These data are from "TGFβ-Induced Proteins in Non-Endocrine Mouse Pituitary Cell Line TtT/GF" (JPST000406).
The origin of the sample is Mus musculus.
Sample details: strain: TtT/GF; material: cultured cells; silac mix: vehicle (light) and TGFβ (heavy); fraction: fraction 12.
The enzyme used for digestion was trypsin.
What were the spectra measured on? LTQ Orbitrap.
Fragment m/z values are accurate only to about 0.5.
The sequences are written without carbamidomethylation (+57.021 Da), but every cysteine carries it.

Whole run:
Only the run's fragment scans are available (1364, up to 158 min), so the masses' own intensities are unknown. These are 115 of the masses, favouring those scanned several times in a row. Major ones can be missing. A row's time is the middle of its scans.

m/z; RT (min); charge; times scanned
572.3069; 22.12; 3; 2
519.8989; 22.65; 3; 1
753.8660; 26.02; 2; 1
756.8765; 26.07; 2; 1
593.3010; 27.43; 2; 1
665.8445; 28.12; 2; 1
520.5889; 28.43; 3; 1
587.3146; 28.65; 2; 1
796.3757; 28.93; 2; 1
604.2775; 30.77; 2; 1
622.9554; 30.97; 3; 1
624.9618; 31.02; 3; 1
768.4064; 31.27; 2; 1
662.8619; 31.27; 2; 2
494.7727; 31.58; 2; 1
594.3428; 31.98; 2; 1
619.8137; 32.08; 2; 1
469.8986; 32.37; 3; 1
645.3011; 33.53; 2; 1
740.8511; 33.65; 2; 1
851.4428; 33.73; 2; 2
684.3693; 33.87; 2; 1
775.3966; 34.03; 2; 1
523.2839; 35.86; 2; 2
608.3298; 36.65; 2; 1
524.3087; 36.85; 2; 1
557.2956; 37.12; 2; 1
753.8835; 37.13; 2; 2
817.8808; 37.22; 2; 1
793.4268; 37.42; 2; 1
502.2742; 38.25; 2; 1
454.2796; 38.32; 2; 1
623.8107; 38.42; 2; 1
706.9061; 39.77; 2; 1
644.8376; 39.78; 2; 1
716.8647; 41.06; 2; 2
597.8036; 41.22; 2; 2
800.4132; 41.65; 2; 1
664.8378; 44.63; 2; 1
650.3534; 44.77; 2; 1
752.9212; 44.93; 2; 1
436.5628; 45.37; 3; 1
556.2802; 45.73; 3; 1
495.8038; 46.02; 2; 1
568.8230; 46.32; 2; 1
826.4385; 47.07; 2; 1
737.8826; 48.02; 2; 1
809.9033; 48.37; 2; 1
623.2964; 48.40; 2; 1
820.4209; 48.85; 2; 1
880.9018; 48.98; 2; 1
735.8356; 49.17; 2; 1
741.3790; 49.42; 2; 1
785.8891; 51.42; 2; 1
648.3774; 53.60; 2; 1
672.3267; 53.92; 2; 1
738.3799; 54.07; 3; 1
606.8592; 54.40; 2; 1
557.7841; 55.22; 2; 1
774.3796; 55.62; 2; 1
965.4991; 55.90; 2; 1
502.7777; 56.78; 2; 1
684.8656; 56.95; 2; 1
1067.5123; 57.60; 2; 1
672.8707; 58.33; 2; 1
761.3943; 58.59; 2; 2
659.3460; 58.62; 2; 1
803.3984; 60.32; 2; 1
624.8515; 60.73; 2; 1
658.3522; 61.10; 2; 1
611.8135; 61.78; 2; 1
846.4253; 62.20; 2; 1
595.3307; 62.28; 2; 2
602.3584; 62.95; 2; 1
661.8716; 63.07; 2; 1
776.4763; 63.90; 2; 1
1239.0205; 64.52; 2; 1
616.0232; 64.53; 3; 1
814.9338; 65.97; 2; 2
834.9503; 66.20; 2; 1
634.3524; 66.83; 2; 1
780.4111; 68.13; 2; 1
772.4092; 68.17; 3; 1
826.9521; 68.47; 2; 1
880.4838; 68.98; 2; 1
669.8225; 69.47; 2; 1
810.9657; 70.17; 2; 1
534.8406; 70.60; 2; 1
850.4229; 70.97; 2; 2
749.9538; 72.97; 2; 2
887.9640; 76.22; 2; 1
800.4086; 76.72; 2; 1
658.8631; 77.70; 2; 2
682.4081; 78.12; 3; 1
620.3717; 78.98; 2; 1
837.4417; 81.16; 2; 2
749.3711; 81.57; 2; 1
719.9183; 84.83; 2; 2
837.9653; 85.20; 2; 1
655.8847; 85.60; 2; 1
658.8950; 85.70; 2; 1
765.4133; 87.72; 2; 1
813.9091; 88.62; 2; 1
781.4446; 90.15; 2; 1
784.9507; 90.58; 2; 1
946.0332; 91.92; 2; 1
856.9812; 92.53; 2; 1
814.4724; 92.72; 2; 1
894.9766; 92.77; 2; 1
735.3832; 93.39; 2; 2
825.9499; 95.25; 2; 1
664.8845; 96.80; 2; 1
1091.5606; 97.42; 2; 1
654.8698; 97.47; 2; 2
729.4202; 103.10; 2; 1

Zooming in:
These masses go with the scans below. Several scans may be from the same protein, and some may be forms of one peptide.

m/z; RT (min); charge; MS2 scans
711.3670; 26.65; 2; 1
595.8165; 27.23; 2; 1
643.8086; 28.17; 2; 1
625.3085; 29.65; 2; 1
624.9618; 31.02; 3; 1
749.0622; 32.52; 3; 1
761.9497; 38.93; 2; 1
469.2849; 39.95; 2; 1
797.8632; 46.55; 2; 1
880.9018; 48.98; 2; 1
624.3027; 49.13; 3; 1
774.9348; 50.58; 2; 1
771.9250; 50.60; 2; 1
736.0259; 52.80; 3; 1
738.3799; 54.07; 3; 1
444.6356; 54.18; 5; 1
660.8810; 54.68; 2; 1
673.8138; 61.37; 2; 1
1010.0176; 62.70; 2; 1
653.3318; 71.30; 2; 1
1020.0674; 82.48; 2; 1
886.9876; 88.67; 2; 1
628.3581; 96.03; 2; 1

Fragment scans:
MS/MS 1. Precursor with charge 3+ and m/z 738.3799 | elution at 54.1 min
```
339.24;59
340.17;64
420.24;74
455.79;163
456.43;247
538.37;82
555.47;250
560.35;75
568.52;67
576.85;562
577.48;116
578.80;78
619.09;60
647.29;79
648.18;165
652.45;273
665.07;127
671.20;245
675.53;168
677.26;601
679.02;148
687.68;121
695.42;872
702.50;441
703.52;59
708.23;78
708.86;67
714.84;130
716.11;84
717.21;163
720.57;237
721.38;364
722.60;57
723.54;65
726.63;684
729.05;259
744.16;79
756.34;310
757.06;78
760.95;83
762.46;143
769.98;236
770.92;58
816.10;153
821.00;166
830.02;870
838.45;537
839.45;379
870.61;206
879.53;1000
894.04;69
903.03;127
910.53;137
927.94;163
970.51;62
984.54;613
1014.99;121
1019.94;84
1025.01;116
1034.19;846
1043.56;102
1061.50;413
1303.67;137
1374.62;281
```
Fragment ions: {"456.43": "y4", "555.47": "y5 +V", "702.50": "y6 +F", "420.24": "y7^2+ +H", "910.53": "y8 +A", "455.79": "y8^2+", "576.85": "y10^2+ +LE", "726.63": "y13^2+ +PSD", "769.98": "y14^2+ +S", "838.45": "y15^2+ +H", "903.03": "y16^2+ +E", "648.18": "y17^3+ +H", "1014.99": "y18^2+ +S", "677.26": "y18^3+", "714.84": "y19^3+ +I", "762.46": "b7", "1061.50": "b10 +PSD", "1303.67": "b12 +LE", "652.45": "b12^2+", "1374.62": "b13 +A", "687.68": "b13^2+", "756.34": "b14^2+ +H", "830.02": "b15^2+ +F", "879.53": "b16^2+ +V", "927.94": "b17^2+ +P", "619.09": "b17^3+", "984.54": "b18^2+ +L", "1034.19": "b19^2+ +V", "760.95": "y14-18^2+", "894.04": "y16-18^2+", "578.80": "b11-18^2+", "679.02": "b13-18^2+", "821.00": "b15-18^2+", "870.61": "b16-18^2+", "1025.01": "b19-18^2+", "538.37": "b5 or y5-17", "703.52": "y6 isotope"}
Candidate sequences: {"AISHEHSPSDLEAHFVPLVK": 0.99}
Source protein: Serine/threonine-protein phosphatase 2A 65 kDa regulatory subunit A alpha isoform (Ppp2r1a, Q76MZ3)

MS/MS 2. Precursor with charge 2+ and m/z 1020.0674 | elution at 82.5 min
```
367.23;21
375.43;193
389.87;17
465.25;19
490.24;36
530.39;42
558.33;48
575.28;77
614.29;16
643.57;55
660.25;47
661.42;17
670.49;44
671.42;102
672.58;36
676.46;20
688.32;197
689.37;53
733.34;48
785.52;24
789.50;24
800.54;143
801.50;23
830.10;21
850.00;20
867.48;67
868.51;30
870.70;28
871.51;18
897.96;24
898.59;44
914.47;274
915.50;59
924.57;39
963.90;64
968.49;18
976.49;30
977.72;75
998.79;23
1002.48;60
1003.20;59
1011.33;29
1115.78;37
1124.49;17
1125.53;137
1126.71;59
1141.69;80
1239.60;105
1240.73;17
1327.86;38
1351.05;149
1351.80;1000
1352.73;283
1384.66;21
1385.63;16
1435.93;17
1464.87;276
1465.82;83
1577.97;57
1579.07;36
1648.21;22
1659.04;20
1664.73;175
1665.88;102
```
Fragment ions: {"375.43": "y3 +PPR(+6.02)", "490.24": "y4 +D", "800.54": "y7 +PVN", "914.47": "y8 +N", "1141.69": "y10 +QV", "1351.80": "y12 +PI", "676.46": "y12^2+", "1464.87": "y13 +L", "1577.97": "y14 +I", "789.50": "y14^2+", "575.28": "b5", "688.32": "b6 +L", "785.52": "b7 +P", "898.59": "b8 +I", "1125.53": "b10 +QV", "1239.60": "b11 +N", "1435.93": "b13 +PV", "1664.73": "b15 +ND", "558.33": "b5-17", "670.49": "b6-18", "671.42": "b6-17", "870.70": "a8", "672.58": "b6-17 isotope", "689.37": "b6 isotope", "801.50": "y7 isotope", "915.50": "y8 isotope", "1126.71": "b10 isotope", "1240.73": "b11 isotope", "1352.73": "y12 isotope", "1465.82": "y13 isotope", "1579.07": "y14 isotope", "1665.88": "b15 isotope"}
Candidate sequences: {"GQIYILPIQVNPVNDPPR(+6.02)": 0.99}
Source protein: Chondroitin sulfate proteoglycan 4 (Cspg4, Q8VHY0)

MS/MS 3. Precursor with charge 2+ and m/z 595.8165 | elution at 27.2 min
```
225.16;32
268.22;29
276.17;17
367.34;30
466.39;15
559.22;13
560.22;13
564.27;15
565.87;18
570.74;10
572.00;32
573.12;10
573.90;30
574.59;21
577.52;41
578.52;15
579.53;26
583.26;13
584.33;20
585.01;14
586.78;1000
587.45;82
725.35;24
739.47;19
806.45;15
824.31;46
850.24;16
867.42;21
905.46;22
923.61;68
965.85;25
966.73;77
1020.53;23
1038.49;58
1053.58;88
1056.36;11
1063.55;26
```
Fragment ions: {"268.22": "y2 +DK(+6.02)", "367.34": "y3 +V", "466.39": "y4 +V", "579.53": "y5 +L", "867.42": "y7 +QC", "966.73": "y8 +V", "1053.58": "y9 +S", "225.16": "b2 +HS", "725.35": "b6", "824.31": "b7 +V", "923.61": "b8 +V", "1038.49": "b9 +D", "905.46": "b8-18", "1020.53": "b9-18", "584.33": "a5", "586.78": "precursor-18^2+"}
Candidate sequences: {"HSVQCLVVDK(+6.02)": 0.99}
Source protein: Rab proteins geranylgeranyltransferase component A 1 (Chm, Q9QXG2)

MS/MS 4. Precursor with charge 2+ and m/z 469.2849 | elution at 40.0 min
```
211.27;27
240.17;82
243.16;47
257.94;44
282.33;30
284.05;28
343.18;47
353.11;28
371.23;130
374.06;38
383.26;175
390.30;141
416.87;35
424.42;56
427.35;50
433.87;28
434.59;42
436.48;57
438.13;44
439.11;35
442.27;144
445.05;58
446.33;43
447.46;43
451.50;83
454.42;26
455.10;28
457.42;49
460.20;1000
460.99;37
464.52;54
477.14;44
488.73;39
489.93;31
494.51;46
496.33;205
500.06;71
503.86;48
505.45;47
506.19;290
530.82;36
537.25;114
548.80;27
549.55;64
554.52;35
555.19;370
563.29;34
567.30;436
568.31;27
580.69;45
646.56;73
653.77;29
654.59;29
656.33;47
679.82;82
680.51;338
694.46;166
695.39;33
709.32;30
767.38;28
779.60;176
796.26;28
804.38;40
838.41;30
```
Fragment ions: {"282.33": "y2 +EK(+6.02)", "383.26": "y3 +T", "496.33": "y4 +L", "567.30": "y5 +A", "680.51": "y6 +L", "779.60": "y7 +V", "390.30": "y7^2+", "371.23": "b4", "442.27": "b5 +A", "555.19": "b6 +L", "656.33": "b7 +T", "240.17": "b3-18", "767.38": "b8-18", "460.20": "precursor-18^2+", "568.31": "y5 isotope"}
Candidate sequences: {"GTVLALTEK(+6.02)": 0.99}
Source protein: Thioredoxin domain-containing protein 5 (Txndc5, Q91W90)

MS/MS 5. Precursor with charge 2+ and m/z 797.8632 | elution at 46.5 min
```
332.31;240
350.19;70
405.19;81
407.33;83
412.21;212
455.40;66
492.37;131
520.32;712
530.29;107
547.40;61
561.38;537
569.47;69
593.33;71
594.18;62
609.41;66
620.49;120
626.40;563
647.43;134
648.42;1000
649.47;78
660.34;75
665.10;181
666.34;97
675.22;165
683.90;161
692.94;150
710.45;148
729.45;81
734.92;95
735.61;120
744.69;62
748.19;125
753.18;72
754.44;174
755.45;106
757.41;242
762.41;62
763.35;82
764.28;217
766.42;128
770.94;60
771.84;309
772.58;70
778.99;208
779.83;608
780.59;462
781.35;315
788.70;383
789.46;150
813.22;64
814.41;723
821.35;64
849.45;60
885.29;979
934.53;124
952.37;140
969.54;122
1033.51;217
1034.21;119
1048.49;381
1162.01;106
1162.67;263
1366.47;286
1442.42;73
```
Fragment ions: {"455.40": "y4", "569.47": "y5 +N", "626.40": "y6 +G", "757.41": "y7 +M", "814.41": "y8 +G", "885.29": "y9 +A", "1048.49": "y10 +Y", "1162.67": "y11 +N", "1366.47": "y13 +GF", "683.90": "y13^2+", "547.40": "b5", "710.45": "b6 +Y", "969.54": "b9 +AGM", "1442.42": "b14", "350.19": "y3-18", "609.41": "y6-17", "530.29": "b5-17", "763.35": "b7-18", "764.28": "b7-17", "821.35": "b8-17", "952.37": "b9-17", "405.19": "a4", "788.70": "precursor-18^2+"}
Candidate sequences: {"VEGFNYAGMGNSTNK(+6.02)": 0.99}
Source protein: ATP-dependent RNA helicase A (Dhx9, O70133)

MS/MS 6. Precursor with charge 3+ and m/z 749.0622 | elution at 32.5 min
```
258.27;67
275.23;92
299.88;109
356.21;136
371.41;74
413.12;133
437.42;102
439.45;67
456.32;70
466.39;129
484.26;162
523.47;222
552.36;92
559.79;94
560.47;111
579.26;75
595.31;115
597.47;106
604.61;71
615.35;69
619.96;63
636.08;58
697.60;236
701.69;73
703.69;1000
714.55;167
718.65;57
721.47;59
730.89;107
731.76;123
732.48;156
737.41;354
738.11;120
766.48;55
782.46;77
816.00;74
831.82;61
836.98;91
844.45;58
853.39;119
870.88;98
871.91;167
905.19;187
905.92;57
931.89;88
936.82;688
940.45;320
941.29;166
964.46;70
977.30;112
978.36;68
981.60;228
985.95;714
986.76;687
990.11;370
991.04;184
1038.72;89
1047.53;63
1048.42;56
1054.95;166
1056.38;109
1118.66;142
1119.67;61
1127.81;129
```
Fragment ions: {"437.42": "y4", "766.48": "y7 +TVE", "853.39": "y8 +S", "981.60": "y9 +Q", "1118.66": "y10 +H", "559.79": "y10^2+", "595.31": "y11^2+ +A", "701.69": "y13^2+ +VL", "816.00": "y15^2+ +ND", "936.82": "y17^2+ +LQ", "985.95": "y18^2+ +V", "1054.95": "y19^2+ +H", "703.69": "y19^3+", "275.23": "b2 +HH", "615.35": "b5 +VLQ", "844.45": "b7 +ND", "1127.81": "b10 +VLA", "905.19": "b16^2+", "940.45": "b17^2+ +A", "990.11": "b18^2+ +V", "964.46": "y9-17", "977.30": "y18-18^2+", "356.21": "b3-18", "597.47": "b5-18", "1119.67": "y10 isotope"}
Candidate sequences: {"HHVLQNDVLAHQSTVEAVNK(+6.02)": 0.99}
Source protein: Dystonin (Dst, Q91ZU6)

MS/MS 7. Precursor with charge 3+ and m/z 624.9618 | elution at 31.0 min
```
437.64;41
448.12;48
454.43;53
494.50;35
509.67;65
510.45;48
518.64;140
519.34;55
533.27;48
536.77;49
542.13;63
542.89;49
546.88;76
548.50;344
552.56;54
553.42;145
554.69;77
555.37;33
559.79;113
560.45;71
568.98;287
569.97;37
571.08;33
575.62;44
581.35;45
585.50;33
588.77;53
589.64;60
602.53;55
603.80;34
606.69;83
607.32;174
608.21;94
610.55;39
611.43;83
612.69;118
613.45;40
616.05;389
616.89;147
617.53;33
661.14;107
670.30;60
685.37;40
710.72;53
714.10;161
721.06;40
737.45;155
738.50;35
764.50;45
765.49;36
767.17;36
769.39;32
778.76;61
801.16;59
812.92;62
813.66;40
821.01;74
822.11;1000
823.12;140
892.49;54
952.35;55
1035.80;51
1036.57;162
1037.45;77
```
Fragment ions: {"553.42": "y4", "737.45": "y6 +IA", "714.10": "y12^2+", "822.11": "y14^2+ +SE", "548.50": "y14^3+", "801.16": "b7", "568.98": "b10^2+ +PTH", "661.14": "b12^2+ +IA", "607.32": "y5-17", "559.79": "b10-18^2+", "738.50": "y6 isotope"}
Candidate sequences: {"TESEGHCPTHIAVLCR(+6.02)": 0.99}
Source protein: Peroxisomal carnitine O-octanoyltransferase (Crot, Q9DC50)

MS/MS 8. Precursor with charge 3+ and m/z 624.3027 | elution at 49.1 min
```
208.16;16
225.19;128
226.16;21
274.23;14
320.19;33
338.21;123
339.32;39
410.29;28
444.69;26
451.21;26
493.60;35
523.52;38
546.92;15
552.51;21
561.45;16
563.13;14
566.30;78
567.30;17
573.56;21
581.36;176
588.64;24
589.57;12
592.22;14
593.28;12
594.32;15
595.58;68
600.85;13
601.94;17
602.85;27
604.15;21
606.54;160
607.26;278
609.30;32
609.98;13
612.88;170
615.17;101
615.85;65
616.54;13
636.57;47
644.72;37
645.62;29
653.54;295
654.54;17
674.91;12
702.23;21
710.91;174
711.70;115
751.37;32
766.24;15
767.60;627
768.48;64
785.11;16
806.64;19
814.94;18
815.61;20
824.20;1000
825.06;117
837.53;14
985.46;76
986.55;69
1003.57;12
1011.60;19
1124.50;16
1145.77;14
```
Fragment ions: {"410.29": "y4", "523.52": "y5 +L", "636.57": "y6 +I", "751.37": "y7 +D", "985.46": "y9 +PH", "493.60": "y9^2+", "573.56": "y10^2+ +C", "653.54": "y11^2+ +C", "710.91": "y12^2+ +D", "767.60": "y13^2+ +L", "824.20": "y14^2+ +L", "595.58": "y15^3+ +H", "225.19": "b2 +SH", "338.21": "b3 +L", "451.21": "b4 +L", "566.30": "b5 +D", "320.19": "b3-18", "609.30": "b10-18^2+", "567.30": "b5 isotope"}
Candidate sequences: {"SHLLDCCPHDILAGTR(+6.02)": 0.99}
Source protein: Putative RNA-binding protein Luc7-like 1 (Luc7l, Q9CYI4)

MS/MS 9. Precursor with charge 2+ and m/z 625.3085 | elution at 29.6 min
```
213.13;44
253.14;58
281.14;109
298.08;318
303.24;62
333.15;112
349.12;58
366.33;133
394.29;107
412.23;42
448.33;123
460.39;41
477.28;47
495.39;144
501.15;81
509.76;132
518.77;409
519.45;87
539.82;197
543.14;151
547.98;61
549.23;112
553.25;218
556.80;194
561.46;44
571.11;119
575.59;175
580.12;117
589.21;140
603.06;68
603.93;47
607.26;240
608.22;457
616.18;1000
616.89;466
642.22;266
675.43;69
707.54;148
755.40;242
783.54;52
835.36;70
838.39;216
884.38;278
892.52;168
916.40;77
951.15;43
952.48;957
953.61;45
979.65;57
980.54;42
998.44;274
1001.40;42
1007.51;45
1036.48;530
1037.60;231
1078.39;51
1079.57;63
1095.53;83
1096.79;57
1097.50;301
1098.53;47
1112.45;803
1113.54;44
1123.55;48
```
Fragment ions: {"366.33": "y3 +NVK(+6.02)", "495.39": "y4 +E", "608.22": "y5 +L", "707.54": "y6 +V", "838.39": "y7 +M", "952.48": "y8 +N", "1112.45": "y9 +C", "556.80": "y9^2+", "298.08": "b2 +HC", "412.23": "b3 +N", "543.14": "b4 +M", "642.22": "b5 +V", "755.40": "b6 +L", "884.38": "b7 +E", "998.44": "b8 +N", "1097.50": "b9 +V", "549.23": "b9^2+", "349.12": "y3-17", "477.28": "y4-18", "1095.53": "y9-17", "1079.57": "b9-18", "616.18": "precursor-18^2+", "953.61": "y8 isotope", "1098.53": "b9 isotope", "1113.54": "y9 isotope"}
Candidate sequences: {"HCNMVLENVK(+6.02)": 0.99}
Source protein: Small nuclear ribonucleoprotein Sm D2 (Snrpd2, P62317)

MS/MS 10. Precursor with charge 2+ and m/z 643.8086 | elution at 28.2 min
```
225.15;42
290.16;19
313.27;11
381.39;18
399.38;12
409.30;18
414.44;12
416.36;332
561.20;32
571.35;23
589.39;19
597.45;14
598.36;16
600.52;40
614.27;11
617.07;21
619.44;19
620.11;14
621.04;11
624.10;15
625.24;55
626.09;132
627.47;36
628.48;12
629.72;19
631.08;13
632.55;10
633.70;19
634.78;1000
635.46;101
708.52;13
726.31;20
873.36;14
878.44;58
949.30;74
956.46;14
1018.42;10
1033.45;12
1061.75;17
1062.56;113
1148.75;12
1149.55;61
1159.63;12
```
Fragment ions: {"561.20": "y4", "878.44": "y7 +STE", "949.30": "y8 +A", "1062.56": "y9 +L", "1149.55": "y10 +S", "225.15": "b2 +HS", "726.31": "b7", "634.78": "precursor-18^2+"}
Candidate sequences: {"HSLASTEFTCK(+6.02)": 0.99}
Source protein: Netrin receptor UNC5B (Unc5b, Q8K1S3)

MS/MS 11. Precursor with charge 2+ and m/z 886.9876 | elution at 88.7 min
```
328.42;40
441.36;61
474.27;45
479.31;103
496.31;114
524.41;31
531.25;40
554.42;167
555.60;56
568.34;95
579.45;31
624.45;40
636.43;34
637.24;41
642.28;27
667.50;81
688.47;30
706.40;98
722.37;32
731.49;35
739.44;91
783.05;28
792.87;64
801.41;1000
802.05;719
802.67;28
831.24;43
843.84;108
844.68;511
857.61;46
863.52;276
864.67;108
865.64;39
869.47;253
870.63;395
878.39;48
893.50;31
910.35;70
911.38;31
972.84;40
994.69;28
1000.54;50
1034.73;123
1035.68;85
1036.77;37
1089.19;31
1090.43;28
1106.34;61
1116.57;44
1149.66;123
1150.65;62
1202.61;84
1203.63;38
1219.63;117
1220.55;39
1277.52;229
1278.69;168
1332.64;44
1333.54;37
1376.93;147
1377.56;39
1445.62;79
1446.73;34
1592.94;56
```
Fragment ions: {"328.42": "y2 +FR(+6.02)", "441.36": "y3 +L", "554.42": "y4 +L", "667.50": "y5 +I", "863.52": "y7 +PV", "1034.73": "y9 +GN", "1149.66": "y10 +D", "1277.52": "y11 +Q", "1376.93": "y12 +V", "801.41": "y14^2+ +PQ", "496.31": "b5", "624.45": "b6 +Q", "739.44": "b7 +D", "910.35": "b9 +GN", "1219.63": "b12 +PVI", "1332.64": "b13 +L", "1445.62": "b14 +L", "1592.94": "b15 +F", "479.31": "b5-17", "722.37": "b7-17", "893.50": "b9-17", "1202.61": "b12-17", "555.60": "y4 isotope", "864.67": "y7 isotope", "911.38": "b9 isotope", "1035.68": "y9 isotope", "1150.65": "y10 isotope", "1203.63": "b12-17 isotope", "1220.55": "b12 isotope", "1278.69": "y11 isotope", "1333.54": "b13 isotope", "1446.73": "b14 isotope"}
Candidate sequences: {"GNPQVQDGNPVILLFR(+6.02)": 0.99}
Source protein: Aladin (Aaas, P58742)

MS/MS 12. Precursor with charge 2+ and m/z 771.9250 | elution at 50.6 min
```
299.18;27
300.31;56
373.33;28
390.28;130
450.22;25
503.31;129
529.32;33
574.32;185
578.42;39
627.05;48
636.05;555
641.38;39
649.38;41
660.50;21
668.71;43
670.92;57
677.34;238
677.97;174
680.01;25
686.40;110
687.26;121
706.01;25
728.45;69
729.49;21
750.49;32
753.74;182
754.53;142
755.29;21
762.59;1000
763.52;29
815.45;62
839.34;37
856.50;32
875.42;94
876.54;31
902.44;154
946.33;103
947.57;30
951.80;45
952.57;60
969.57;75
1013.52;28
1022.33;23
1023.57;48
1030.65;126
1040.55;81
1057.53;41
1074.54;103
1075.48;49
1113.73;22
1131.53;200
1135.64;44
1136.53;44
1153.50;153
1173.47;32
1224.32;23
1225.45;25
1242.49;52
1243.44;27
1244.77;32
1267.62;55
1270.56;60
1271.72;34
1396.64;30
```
Fragment ions: {"390.28": "y3 +NEK", "503.31": "y4 +I", "574.32": "y5 +A", "529.32": "y10^2+", "300.31": "b3 +GEL", "969.57": "b9", "1040.55": "b10 +A", "1267.62": "b12 +IN", "1396.64": "b13 +E", "1135.64": "b11-18", "762.59": "precursor-18^2+"}
Candidate sequences: {"GELWLLLSGAINEK": 0.90}
Source protein: TBC1 domain family member 9 (Tbc1d9, Q3UYK3)

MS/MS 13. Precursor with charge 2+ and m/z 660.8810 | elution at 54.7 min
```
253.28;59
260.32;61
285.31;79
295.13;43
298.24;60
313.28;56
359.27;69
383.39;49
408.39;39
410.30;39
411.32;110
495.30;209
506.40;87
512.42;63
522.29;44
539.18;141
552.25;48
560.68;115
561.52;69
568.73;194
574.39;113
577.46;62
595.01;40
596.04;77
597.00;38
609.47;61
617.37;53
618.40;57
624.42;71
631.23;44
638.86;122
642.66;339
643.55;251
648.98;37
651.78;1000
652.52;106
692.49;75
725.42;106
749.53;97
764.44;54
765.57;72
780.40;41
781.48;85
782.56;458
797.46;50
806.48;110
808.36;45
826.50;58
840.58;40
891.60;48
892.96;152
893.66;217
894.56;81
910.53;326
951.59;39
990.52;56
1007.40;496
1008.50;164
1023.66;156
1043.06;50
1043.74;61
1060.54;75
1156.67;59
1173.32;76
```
Fragment ions: {"295.13": "y2 +NR(+6.02)", "408.39": "y3 +L", "495.30": "y4 +S", "624.42": "y5 +E", "725.42": "y6 +T", "782.56": "y7 +G", "910.53": "y8 +Q", "1023.66": "y9 +L", "512.42": "y9^2+", "568.73": "y10^2+ +L", "298.24": "b3 +ALL", "411.32": "b4 +L", "826.50": "b8", "764.44": "y7-18", "522.29": "b5-17", "383.39": "a4", "651.78": "precursor-18^2+"}
Candidate sequences: {"ALLLQGTESLNR(+6.02)": 0.99}
Source protein: Vesicle transport through interaction with t-SNAREs homolog 1B (Vti1b, O88384)

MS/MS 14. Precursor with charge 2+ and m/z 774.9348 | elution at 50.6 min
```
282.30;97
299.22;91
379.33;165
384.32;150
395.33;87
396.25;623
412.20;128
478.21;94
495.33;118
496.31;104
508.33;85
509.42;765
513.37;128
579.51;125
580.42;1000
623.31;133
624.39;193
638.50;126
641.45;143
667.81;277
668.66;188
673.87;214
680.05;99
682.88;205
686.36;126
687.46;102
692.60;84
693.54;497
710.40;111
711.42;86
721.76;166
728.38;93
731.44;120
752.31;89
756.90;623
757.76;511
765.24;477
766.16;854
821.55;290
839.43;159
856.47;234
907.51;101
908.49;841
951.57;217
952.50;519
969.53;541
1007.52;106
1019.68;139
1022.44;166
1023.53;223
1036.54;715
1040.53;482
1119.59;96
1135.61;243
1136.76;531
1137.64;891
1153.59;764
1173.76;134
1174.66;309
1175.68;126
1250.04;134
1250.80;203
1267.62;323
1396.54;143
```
Fragment ions: no ion series assigned
Candidate sequences: unknown

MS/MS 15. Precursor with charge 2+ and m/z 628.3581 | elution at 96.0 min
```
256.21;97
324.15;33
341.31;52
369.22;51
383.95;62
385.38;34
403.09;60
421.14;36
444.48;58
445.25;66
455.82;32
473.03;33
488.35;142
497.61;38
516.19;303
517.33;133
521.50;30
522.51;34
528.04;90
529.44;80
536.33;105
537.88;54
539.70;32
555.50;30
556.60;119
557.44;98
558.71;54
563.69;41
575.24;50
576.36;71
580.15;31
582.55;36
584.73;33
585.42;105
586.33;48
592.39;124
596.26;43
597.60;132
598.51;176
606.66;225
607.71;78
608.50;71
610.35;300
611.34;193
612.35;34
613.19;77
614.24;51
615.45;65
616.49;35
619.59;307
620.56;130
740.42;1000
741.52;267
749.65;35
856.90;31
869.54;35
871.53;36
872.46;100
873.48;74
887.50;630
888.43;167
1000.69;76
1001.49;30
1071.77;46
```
Fragment ions: {"740.42": "y6", "887.50": "y7 +F", "536.33": "y9^2+ +AL", "256.21": "b3 +LAA", "369.22": "b4 +L", "516.19": "b5 +F", "613.19": "b6 +P", "869.54": "y7-18", "341.31": "a4", "488.35": "a5", "585.42": "a6", "619.59": "precursor-18^2+", "517.33": "b5 isotope", "741.52": "y6 isotope", "888.43": "y7 isotope"}
Candidate sequences: {"LAALFPDLFSR(+6.02)": 0.99}
Source protein: Multiple inositol polyphosphate phosphatase 1 (Minpp1, Q9Z2L6)

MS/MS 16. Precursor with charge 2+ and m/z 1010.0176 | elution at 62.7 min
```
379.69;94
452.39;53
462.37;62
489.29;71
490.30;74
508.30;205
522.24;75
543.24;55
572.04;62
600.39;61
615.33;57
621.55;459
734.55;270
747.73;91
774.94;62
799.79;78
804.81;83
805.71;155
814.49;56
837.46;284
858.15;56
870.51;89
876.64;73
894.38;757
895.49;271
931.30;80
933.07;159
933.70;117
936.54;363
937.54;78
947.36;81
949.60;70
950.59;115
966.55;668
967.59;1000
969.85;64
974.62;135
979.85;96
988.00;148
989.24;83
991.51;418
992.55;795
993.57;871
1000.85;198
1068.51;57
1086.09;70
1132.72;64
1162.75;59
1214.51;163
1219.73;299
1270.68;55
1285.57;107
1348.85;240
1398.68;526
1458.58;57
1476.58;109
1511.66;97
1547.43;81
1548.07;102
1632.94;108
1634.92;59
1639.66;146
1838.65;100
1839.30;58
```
Fragment ions: {"508.30": "y4", "621.55": "y5 +L", "734.55": "y6 +I", "805.71": "y7 +A", "933.70": "y8 +Q", "1132.72": "y10 +QA", "1219.73": "y11 +S", "1348.85": "y12 +E", "1476.58": "y13 +Q", "1548.07": "y14 +A", "1634.92": "y15 +S", "933.07": "y17^2+ +MV", "543.24": "b6", "1214.51": "b12", "1285.57": "b13 +A", "1398.68": "b14 +I", "1511.66": "b15 +L", "1639.66": "b16 +Q", "490.30": "y4-18", "870.51": "b9-17", "1068.51": "b11-18", "1000.85": "precursor-18^2+"}
Candidate sequences: {"GPMVSAQESQAQAILQQAR(+6.02)": 0.99}
Source protein: Collagen alpha-1(V) chain (Col5a1, O88207)

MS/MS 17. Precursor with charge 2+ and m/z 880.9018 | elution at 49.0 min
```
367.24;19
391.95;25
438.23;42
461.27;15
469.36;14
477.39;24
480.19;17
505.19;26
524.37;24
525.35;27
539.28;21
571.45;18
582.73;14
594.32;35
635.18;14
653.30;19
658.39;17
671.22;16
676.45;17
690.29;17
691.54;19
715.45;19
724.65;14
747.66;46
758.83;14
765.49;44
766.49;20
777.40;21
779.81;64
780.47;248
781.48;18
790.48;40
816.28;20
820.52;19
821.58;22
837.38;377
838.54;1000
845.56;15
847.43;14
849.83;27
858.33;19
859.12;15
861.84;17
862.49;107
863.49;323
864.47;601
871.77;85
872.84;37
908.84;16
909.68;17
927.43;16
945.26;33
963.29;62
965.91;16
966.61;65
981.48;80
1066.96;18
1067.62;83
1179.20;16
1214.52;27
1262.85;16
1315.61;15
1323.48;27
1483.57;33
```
Fragment ions: {"438.23": "y3 +CPR(+6.02)", "780.47": "y6 +PNM", "966.61": "y8 +GE", "1067.62": "y9 +T", "1214.52": "y10 +F", "981.48": "b10", "1323.48": "b13 +PNM", "1483.57": "b14 +C", "525.35": "y9-18^2+", "777.40": "b8-18", "963.29": "b10-18", "871.77": "precursor-18^2+", "781.48": "y6 isotope"}
Candidate sequences: {"ASSVTTFTGEPNMCPR(+6.02)": 0.99}
Source protein: Cysteine-rich protein 2 (Crip2, Q9DCT8)

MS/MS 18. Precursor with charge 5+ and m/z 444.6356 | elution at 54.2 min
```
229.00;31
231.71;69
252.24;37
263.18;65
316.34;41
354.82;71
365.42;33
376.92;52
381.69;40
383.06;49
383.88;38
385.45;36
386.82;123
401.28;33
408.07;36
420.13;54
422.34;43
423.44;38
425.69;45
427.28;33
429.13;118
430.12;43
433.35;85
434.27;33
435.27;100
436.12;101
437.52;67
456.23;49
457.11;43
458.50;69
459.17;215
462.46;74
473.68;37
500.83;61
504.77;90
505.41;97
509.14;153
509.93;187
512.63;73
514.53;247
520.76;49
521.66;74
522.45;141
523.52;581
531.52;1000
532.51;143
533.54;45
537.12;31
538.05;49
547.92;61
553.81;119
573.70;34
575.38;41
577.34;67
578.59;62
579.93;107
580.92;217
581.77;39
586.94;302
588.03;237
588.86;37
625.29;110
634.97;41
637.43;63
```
Fragment ions: {"252.24": "y2 +VK(+6.02)", "523.52": "y9^2+", "579.93": "y10^2+ +L", "531.52": "b10^2+", "504.77": "b14^3+", "553.81": "b15^3+ +F", "586.94": "b16^3+ +V", "522.45": "b10-18^2+", "459.17": "b13^3+ or y8^2+"}
Candidate sequences: {"AISHEHSPSDLEAHFVPLVK(+6.02)": 0.99}
Source protein: Serine/threonine-protein phosphatase 2A 65 kDa regulatory subunit A alpha isoform (Ppp2r1a, Q76MZ3)

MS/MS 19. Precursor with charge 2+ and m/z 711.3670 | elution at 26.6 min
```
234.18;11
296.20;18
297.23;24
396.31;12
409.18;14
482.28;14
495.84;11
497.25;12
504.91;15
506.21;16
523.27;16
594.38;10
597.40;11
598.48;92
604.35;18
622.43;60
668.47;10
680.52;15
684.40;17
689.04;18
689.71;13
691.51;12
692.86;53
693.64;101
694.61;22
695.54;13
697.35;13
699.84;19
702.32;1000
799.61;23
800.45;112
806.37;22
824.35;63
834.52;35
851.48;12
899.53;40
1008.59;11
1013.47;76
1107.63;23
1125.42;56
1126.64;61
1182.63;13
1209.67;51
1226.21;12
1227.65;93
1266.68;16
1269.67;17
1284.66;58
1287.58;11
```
Fragment ions: {"297.23": "y3 +GSK(+6.02)", "396.31": "y4 +V", "598.48": "y6 +TT", "800.45": "y8 +SD", "899.53": "y9 +V", "1013.47": "y10 +N", "1126.64": "y11 +L", "1227.65": "y12 +T", "1284.66": "y13 +G", "622.43": "b6", "824.35": "b8 +SD", "1182.63": "b12", "1269.67": "b13 +S", "1209.67": "y12-18", "806.37": "b8-18", "1107.63": "b11-18", "702.32": "precursor-18^2+"}
Candidate sequences: {"HGTLNVSDTTVGSK(+6.02)": 0.99}
Source protein: Nucleolar protein 10 (Nol10, Q5RJG1)

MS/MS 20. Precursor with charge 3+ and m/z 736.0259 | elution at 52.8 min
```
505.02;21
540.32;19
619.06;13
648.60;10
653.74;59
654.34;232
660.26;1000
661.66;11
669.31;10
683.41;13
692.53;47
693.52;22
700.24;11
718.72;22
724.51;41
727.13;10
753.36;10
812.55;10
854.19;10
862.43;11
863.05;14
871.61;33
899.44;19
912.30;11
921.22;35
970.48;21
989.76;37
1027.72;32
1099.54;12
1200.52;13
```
Fragment ions: {"970.48": "y9", "1099.54": "y10 +E", "871.61": "y15^2+", "921.22": "y16^2+ +V", "989.76": "y17^2+ +H", "692.53": "y18^3+ +P", "654.34": "b11^2+", "1027.72": "b18^2+", "660.26": "y17^3+ or y12-18^2+"}
Candidate sequences: {"MPHVQYIHTEASESLCGLK(+6.02)": 0.99}
Source protein: Metalloproteinase inhibitor 3 (Timp3, P39876)

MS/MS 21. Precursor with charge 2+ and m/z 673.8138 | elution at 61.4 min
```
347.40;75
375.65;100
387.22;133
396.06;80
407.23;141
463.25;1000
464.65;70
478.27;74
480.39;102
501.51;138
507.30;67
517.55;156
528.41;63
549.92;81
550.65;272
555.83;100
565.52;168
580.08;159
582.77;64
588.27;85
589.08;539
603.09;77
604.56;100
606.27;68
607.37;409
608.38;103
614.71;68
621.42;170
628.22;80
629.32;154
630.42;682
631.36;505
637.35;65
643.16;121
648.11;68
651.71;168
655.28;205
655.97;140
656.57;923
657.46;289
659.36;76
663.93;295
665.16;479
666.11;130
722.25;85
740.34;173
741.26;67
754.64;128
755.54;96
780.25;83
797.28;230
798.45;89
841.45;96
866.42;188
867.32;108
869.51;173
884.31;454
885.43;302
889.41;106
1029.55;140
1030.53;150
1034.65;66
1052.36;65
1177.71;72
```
Fragment ions: {"463.25": "y4", "607.37": "y6 +GS", "754.64": "y7 +F", "869.51": "y8 +D", "1029.55": "y9 +C", "589.08": "y10^2+ +F", "478.27": "b4", "740.34": "b6 +DF", "797.28": "b7 +G", "884.31": "b8 +S", "1052.36": "b10 +PA", "722.25": "b6-18", "866.42": "b8-18", "1034.65": "b10-18", "665.16": "precursor-18^2+", "608.38": "y6 isotope", "741.26": "b6 isotope", "798.45": "b7 isotope", "867.32": "b8-18 isotope", "885.43": "b8 isotope"}
Candidate sequences: {"GLFCDFGSPANR(+6.02)": 0.99}
Source protein: CCN family member 2 (Ccn2, P29268)

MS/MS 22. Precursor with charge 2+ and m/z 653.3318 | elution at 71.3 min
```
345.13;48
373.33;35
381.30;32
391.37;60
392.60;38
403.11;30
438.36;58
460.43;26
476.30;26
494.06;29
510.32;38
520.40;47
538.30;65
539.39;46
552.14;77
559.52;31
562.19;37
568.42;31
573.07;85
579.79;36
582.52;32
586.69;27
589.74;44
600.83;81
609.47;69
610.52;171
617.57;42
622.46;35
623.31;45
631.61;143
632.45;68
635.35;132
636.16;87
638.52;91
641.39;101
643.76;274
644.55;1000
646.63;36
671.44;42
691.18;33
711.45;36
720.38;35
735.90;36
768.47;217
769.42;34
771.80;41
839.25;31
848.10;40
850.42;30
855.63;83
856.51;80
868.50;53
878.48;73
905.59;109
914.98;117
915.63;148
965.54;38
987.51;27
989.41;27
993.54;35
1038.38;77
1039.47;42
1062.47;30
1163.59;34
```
Fragment ions: {"381.30": "y3 +IDK(+6.02)", "438.36": "y4 +G", "711.45": "y6 +CI", "768.47": "y7 +G", "915.63": "y8 +F", "1062.47": "y9 +F", "1163.59": "y10 +T", "391.37": "b4", "538.30": "b5 +F", "868.50": "b8 +GCI", "373.33": "b4-18", "520.40": "b5-18", "850.42": "b8-18", "510.32": "a5", "644.55": "precursor-18^2+", "769.42": "y7 isotope"}
Candidate sequences: {"AATFFGCIGIDK(+6.02)": 0.99}
Source protein: Adenosine kinase (Adk, P55264)

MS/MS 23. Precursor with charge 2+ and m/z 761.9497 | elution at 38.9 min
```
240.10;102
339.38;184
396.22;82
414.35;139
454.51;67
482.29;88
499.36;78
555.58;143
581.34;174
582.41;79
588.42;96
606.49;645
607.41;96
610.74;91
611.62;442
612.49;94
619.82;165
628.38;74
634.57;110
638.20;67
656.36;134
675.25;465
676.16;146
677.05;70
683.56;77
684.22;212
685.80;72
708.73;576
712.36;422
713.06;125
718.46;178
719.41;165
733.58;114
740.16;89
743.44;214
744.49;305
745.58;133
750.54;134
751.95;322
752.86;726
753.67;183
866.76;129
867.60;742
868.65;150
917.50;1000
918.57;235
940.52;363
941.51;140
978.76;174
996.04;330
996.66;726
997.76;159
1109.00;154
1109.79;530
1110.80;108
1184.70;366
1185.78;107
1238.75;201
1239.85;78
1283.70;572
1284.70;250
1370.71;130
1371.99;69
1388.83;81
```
Fragment ions: {"240.10": "y2 +SK(+6.02)", "339.38": "y3 +V", "606.49": "y6 +PGI", "867.60": "y8 +VR(+6.02)", "996.66": "y9 +E", "1109.79": "y10 +I", "555.58": "y10^2+", "1238.75": "y11 +E", "619.82": "y11^2+", "684.22": "y12^2+ +Q", "712.36": "y13^2+ +G", "414.35": "b4", "656.36": "b6 +IE", "917.50": "b8 +VR(+6.02)", "1184.70": "b11 +PGI", "1283.70": "b12 +V", "1370.71": "b13 +S", "685.80": "b13^2+", "588.42": "y6-18", "750.54": "y7-18", "396.22": "b4-18", "638.20": "b6-18", "499.36": "a5", "628.38": "a6", "752.86": "precursor-18^2+", "607.41": "y6 isotope", "868.65": "y8 isotope", "918.57": "b8 isotope", "997.76": "y9 isotope", "1110.80": "y10 isotope", "1185.78": "b11 isotope", "1239.85": "y11 isotope", "1284.70": "b12 isotope"}
Candidate sequences: {"VGQEIEVR(+6.02)PGIVSK(+6.02)": 0.99}
Source protein: Eukaryotic translation initiation factor 2 subunit 3, X-linked (Eif2s3x, Q9Z0N1) (or a close relative)

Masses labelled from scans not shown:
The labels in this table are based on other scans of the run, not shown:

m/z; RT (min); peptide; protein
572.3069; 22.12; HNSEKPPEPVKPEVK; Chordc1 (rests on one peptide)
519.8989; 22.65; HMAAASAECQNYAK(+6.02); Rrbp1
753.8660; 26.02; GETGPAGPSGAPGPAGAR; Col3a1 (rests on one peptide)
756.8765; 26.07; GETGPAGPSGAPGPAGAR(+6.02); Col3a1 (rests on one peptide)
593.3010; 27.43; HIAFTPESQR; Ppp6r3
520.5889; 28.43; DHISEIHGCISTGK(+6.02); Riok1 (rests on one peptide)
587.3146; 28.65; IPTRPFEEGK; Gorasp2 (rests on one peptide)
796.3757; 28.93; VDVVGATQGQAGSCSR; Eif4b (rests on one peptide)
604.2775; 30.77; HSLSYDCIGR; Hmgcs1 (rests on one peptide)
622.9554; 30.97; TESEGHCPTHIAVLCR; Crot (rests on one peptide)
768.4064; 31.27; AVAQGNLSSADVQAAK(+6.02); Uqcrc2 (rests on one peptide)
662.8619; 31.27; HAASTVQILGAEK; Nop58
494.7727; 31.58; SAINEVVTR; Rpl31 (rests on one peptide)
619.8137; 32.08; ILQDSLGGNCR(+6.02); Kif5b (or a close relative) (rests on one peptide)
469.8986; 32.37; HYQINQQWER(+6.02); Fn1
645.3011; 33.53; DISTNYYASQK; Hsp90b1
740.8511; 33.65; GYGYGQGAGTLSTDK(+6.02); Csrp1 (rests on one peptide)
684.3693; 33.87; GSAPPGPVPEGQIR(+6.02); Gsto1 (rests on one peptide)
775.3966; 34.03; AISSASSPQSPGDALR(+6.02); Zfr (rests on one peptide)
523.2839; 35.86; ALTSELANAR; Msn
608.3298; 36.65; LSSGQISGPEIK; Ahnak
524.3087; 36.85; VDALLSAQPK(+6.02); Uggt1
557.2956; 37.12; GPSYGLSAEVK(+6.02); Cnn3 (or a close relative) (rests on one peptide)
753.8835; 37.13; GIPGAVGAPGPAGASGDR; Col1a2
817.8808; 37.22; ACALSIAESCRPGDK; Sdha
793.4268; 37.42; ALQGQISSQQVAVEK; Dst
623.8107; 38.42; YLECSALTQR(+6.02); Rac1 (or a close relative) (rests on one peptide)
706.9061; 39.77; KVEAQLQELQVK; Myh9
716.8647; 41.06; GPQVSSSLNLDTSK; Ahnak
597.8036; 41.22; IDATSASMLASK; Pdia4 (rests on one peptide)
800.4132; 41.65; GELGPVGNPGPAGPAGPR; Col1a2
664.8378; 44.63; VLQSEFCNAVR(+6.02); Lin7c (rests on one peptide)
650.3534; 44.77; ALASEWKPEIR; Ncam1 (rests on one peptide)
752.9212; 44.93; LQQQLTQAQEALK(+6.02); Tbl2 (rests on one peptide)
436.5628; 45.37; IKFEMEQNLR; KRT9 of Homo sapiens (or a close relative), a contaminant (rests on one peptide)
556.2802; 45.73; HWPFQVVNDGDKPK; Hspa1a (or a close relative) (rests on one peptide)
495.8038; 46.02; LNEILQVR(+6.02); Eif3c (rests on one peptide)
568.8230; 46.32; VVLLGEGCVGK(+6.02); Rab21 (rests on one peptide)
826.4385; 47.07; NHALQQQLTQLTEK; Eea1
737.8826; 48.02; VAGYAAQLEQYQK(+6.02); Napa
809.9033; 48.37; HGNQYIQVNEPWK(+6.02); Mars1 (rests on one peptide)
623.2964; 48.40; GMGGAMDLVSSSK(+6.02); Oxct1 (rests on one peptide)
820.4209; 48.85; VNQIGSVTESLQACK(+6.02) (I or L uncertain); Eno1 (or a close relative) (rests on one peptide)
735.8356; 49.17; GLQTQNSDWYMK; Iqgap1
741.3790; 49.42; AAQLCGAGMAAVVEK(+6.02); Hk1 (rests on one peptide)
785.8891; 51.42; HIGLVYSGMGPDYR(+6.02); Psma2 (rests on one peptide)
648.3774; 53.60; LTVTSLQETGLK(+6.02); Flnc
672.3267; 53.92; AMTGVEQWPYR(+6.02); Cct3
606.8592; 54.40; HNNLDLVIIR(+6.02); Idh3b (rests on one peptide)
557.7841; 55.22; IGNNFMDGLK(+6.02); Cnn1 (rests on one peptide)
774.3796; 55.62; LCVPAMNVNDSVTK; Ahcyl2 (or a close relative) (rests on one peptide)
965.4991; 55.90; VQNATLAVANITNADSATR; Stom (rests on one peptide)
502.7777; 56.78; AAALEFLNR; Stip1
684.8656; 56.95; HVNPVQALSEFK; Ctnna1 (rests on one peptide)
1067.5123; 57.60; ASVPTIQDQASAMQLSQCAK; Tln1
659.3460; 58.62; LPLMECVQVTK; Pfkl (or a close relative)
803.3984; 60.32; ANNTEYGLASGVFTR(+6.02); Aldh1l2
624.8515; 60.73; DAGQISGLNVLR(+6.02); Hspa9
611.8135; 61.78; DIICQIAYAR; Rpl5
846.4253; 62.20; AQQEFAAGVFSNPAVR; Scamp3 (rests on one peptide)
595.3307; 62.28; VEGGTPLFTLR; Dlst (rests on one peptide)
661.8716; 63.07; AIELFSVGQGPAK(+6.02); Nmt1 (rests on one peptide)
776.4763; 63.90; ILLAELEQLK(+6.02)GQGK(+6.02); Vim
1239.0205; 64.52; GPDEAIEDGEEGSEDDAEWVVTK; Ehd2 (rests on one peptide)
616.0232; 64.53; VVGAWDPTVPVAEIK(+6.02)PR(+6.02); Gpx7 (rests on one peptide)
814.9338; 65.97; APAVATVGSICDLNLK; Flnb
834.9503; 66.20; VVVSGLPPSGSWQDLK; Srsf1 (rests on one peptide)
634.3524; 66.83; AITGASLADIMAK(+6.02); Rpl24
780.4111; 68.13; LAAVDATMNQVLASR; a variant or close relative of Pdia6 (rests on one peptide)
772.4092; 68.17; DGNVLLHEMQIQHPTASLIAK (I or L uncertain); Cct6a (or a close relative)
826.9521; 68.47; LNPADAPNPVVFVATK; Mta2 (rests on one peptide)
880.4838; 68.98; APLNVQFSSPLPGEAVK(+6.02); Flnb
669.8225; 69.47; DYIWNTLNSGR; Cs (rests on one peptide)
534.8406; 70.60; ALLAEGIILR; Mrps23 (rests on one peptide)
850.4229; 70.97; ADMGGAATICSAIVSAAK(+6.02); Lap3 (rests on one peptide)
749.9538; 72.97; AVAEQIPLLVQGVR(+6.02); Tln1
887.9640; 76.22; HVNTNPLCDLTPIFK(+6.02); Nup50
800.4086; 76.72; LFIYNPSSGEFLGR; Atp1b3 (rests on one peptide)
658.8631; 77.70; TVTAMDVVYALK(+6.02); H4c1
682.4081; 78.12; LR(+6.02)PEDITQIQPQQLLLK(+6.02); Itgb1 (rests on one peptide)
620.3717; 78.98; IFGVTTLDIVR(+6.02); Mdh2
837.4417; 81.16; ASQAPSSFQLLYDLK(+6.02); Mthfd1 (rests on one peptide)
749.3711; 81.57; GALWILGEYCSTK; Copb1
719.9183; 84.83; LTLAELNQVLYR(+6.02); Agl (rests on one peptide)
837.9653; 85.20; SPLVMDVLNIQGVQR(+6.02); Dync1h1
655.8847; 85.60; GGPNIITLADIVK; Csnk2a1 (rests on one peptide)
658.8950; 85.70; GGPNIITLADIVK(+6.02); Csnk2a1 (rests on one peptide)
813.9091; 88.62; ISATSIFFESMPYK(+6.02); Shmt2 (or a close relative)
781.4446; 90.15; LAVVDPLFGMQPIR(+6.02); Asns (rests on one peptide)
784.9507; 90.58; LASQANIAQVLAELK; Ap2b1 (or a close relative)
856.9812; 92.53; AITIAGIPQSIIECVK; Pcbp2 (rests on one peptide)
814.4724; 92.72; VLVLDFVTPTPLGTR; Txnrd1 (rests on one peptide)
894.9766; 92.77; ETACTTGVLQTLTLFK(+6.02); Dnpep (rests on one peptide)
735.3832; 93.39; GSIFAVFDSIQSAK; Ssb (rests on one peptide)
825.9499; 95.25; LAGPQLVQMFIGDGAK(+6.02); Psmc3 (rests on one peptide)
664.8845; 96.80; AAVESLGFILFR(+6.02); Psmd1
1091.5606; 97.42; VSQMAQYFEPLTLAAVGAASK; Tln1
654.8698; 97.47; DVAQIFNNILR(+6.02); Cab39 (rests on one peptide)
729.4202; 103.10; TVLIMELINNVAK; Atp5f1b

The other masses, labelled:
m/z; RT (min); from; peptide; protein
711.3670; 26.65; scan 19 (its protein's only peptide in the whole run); HGTLNVSDTTVGSK(+6.02); Nol10 (rests on one peptide)
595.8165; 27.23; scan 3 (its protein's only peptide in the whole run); HSVQCLVVDK(+6.02); Chm (rests on one peptide)
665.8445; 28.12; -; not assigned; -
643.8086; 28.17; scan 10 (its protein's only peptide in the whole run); HSLASTEFTCK(+6.02); Unc5b (rests on one peptide)
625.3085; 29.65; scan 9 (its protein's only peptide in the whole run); HCNMVLENVK(+6.02); Snrpd2 (rests on one peptide)
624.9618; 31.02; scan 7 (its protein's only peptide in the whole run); TESEGHCPTHIAVLCR(+6.02); Crot (rests on one peptide)
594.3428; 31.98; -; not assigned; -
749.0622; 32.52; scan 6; HHVLQNDVLAHQSTVEAVNK(+6.02); Dst
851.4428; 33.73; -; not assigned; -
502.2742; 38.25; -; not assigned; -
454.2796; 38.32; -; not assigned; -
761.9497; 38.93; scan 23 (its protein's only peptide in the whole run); VGQEIEVR(+6.02)PGIVSK(+6.02); Eif2s3x (or a close relative) (rests on one peptide)
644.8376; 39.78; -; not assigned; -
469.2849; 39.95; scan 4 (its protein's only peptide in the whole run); GTVLALTEK(+6.02); Txndc5 (rests on one peptide)
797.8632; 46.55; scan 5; VEGFNYAGMGNSTNK(+6.02); Dhx9
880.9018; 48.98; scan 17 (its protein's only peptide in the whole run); ASSVTTFTGEPNMCPR(+6.02); Crip2 (rests on one peptide)
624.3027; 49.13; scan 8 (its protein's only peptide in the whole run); SHLLDCCPHDILAGTR(+6.02); Luc7l (rests on one peptide)
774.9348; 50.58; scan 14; not assigned; -
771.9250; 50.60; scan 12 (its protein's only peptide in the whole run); GELWLLLSGAINEK; Tbc1d9 (rests on one peptide)
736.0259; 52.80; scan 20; MPHVQYIHTEASESLCGLK(+6.02); Timp3
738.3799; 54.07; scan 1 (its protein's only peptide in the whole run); AISHEHSPSDLEAHFVPLVK; Ppp2r1a (rests on one peptide)
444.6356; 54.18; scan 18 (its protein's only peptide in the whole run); AISHEHSPSDLEAHFVPLVK(+6.02); Ppp2r1a (rests on one peptide)
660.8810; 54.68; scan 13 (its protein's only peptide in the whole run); ALLLQGTESLNR(+6.02); Vti1b (rests on one peptide)
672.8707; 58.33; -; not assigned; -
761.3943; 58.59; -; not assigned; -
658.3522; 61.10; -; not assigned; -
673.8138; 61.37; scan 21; GLFCDFGSPANR(+6.02); Ccn2
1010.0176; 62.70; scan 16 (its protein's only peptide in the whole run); GPMVSAQESQAQAILQQAR(+6.02); Col5a1 (rests on one peptide)
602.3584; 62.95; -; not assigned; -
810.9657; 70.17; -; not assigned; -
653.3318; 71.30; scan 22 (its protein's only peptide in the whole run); AATFFGCIGIDK(+6.02); Adk (rests on one peptide)
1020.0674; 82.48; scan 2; GQIYILPIQVNPVNDPPR(+6.02); Cspg4
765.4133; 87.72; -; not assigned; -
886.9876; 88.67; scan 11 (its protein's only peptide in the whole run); GNPQVQDGNPVILLFR(+6.02); Aaas (rests on one peptide)
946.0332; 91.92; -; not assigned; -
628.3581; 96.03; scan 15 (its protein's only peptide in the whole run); LAALFPDLFSR(+6.02); Minpp1 (rests on one peptide)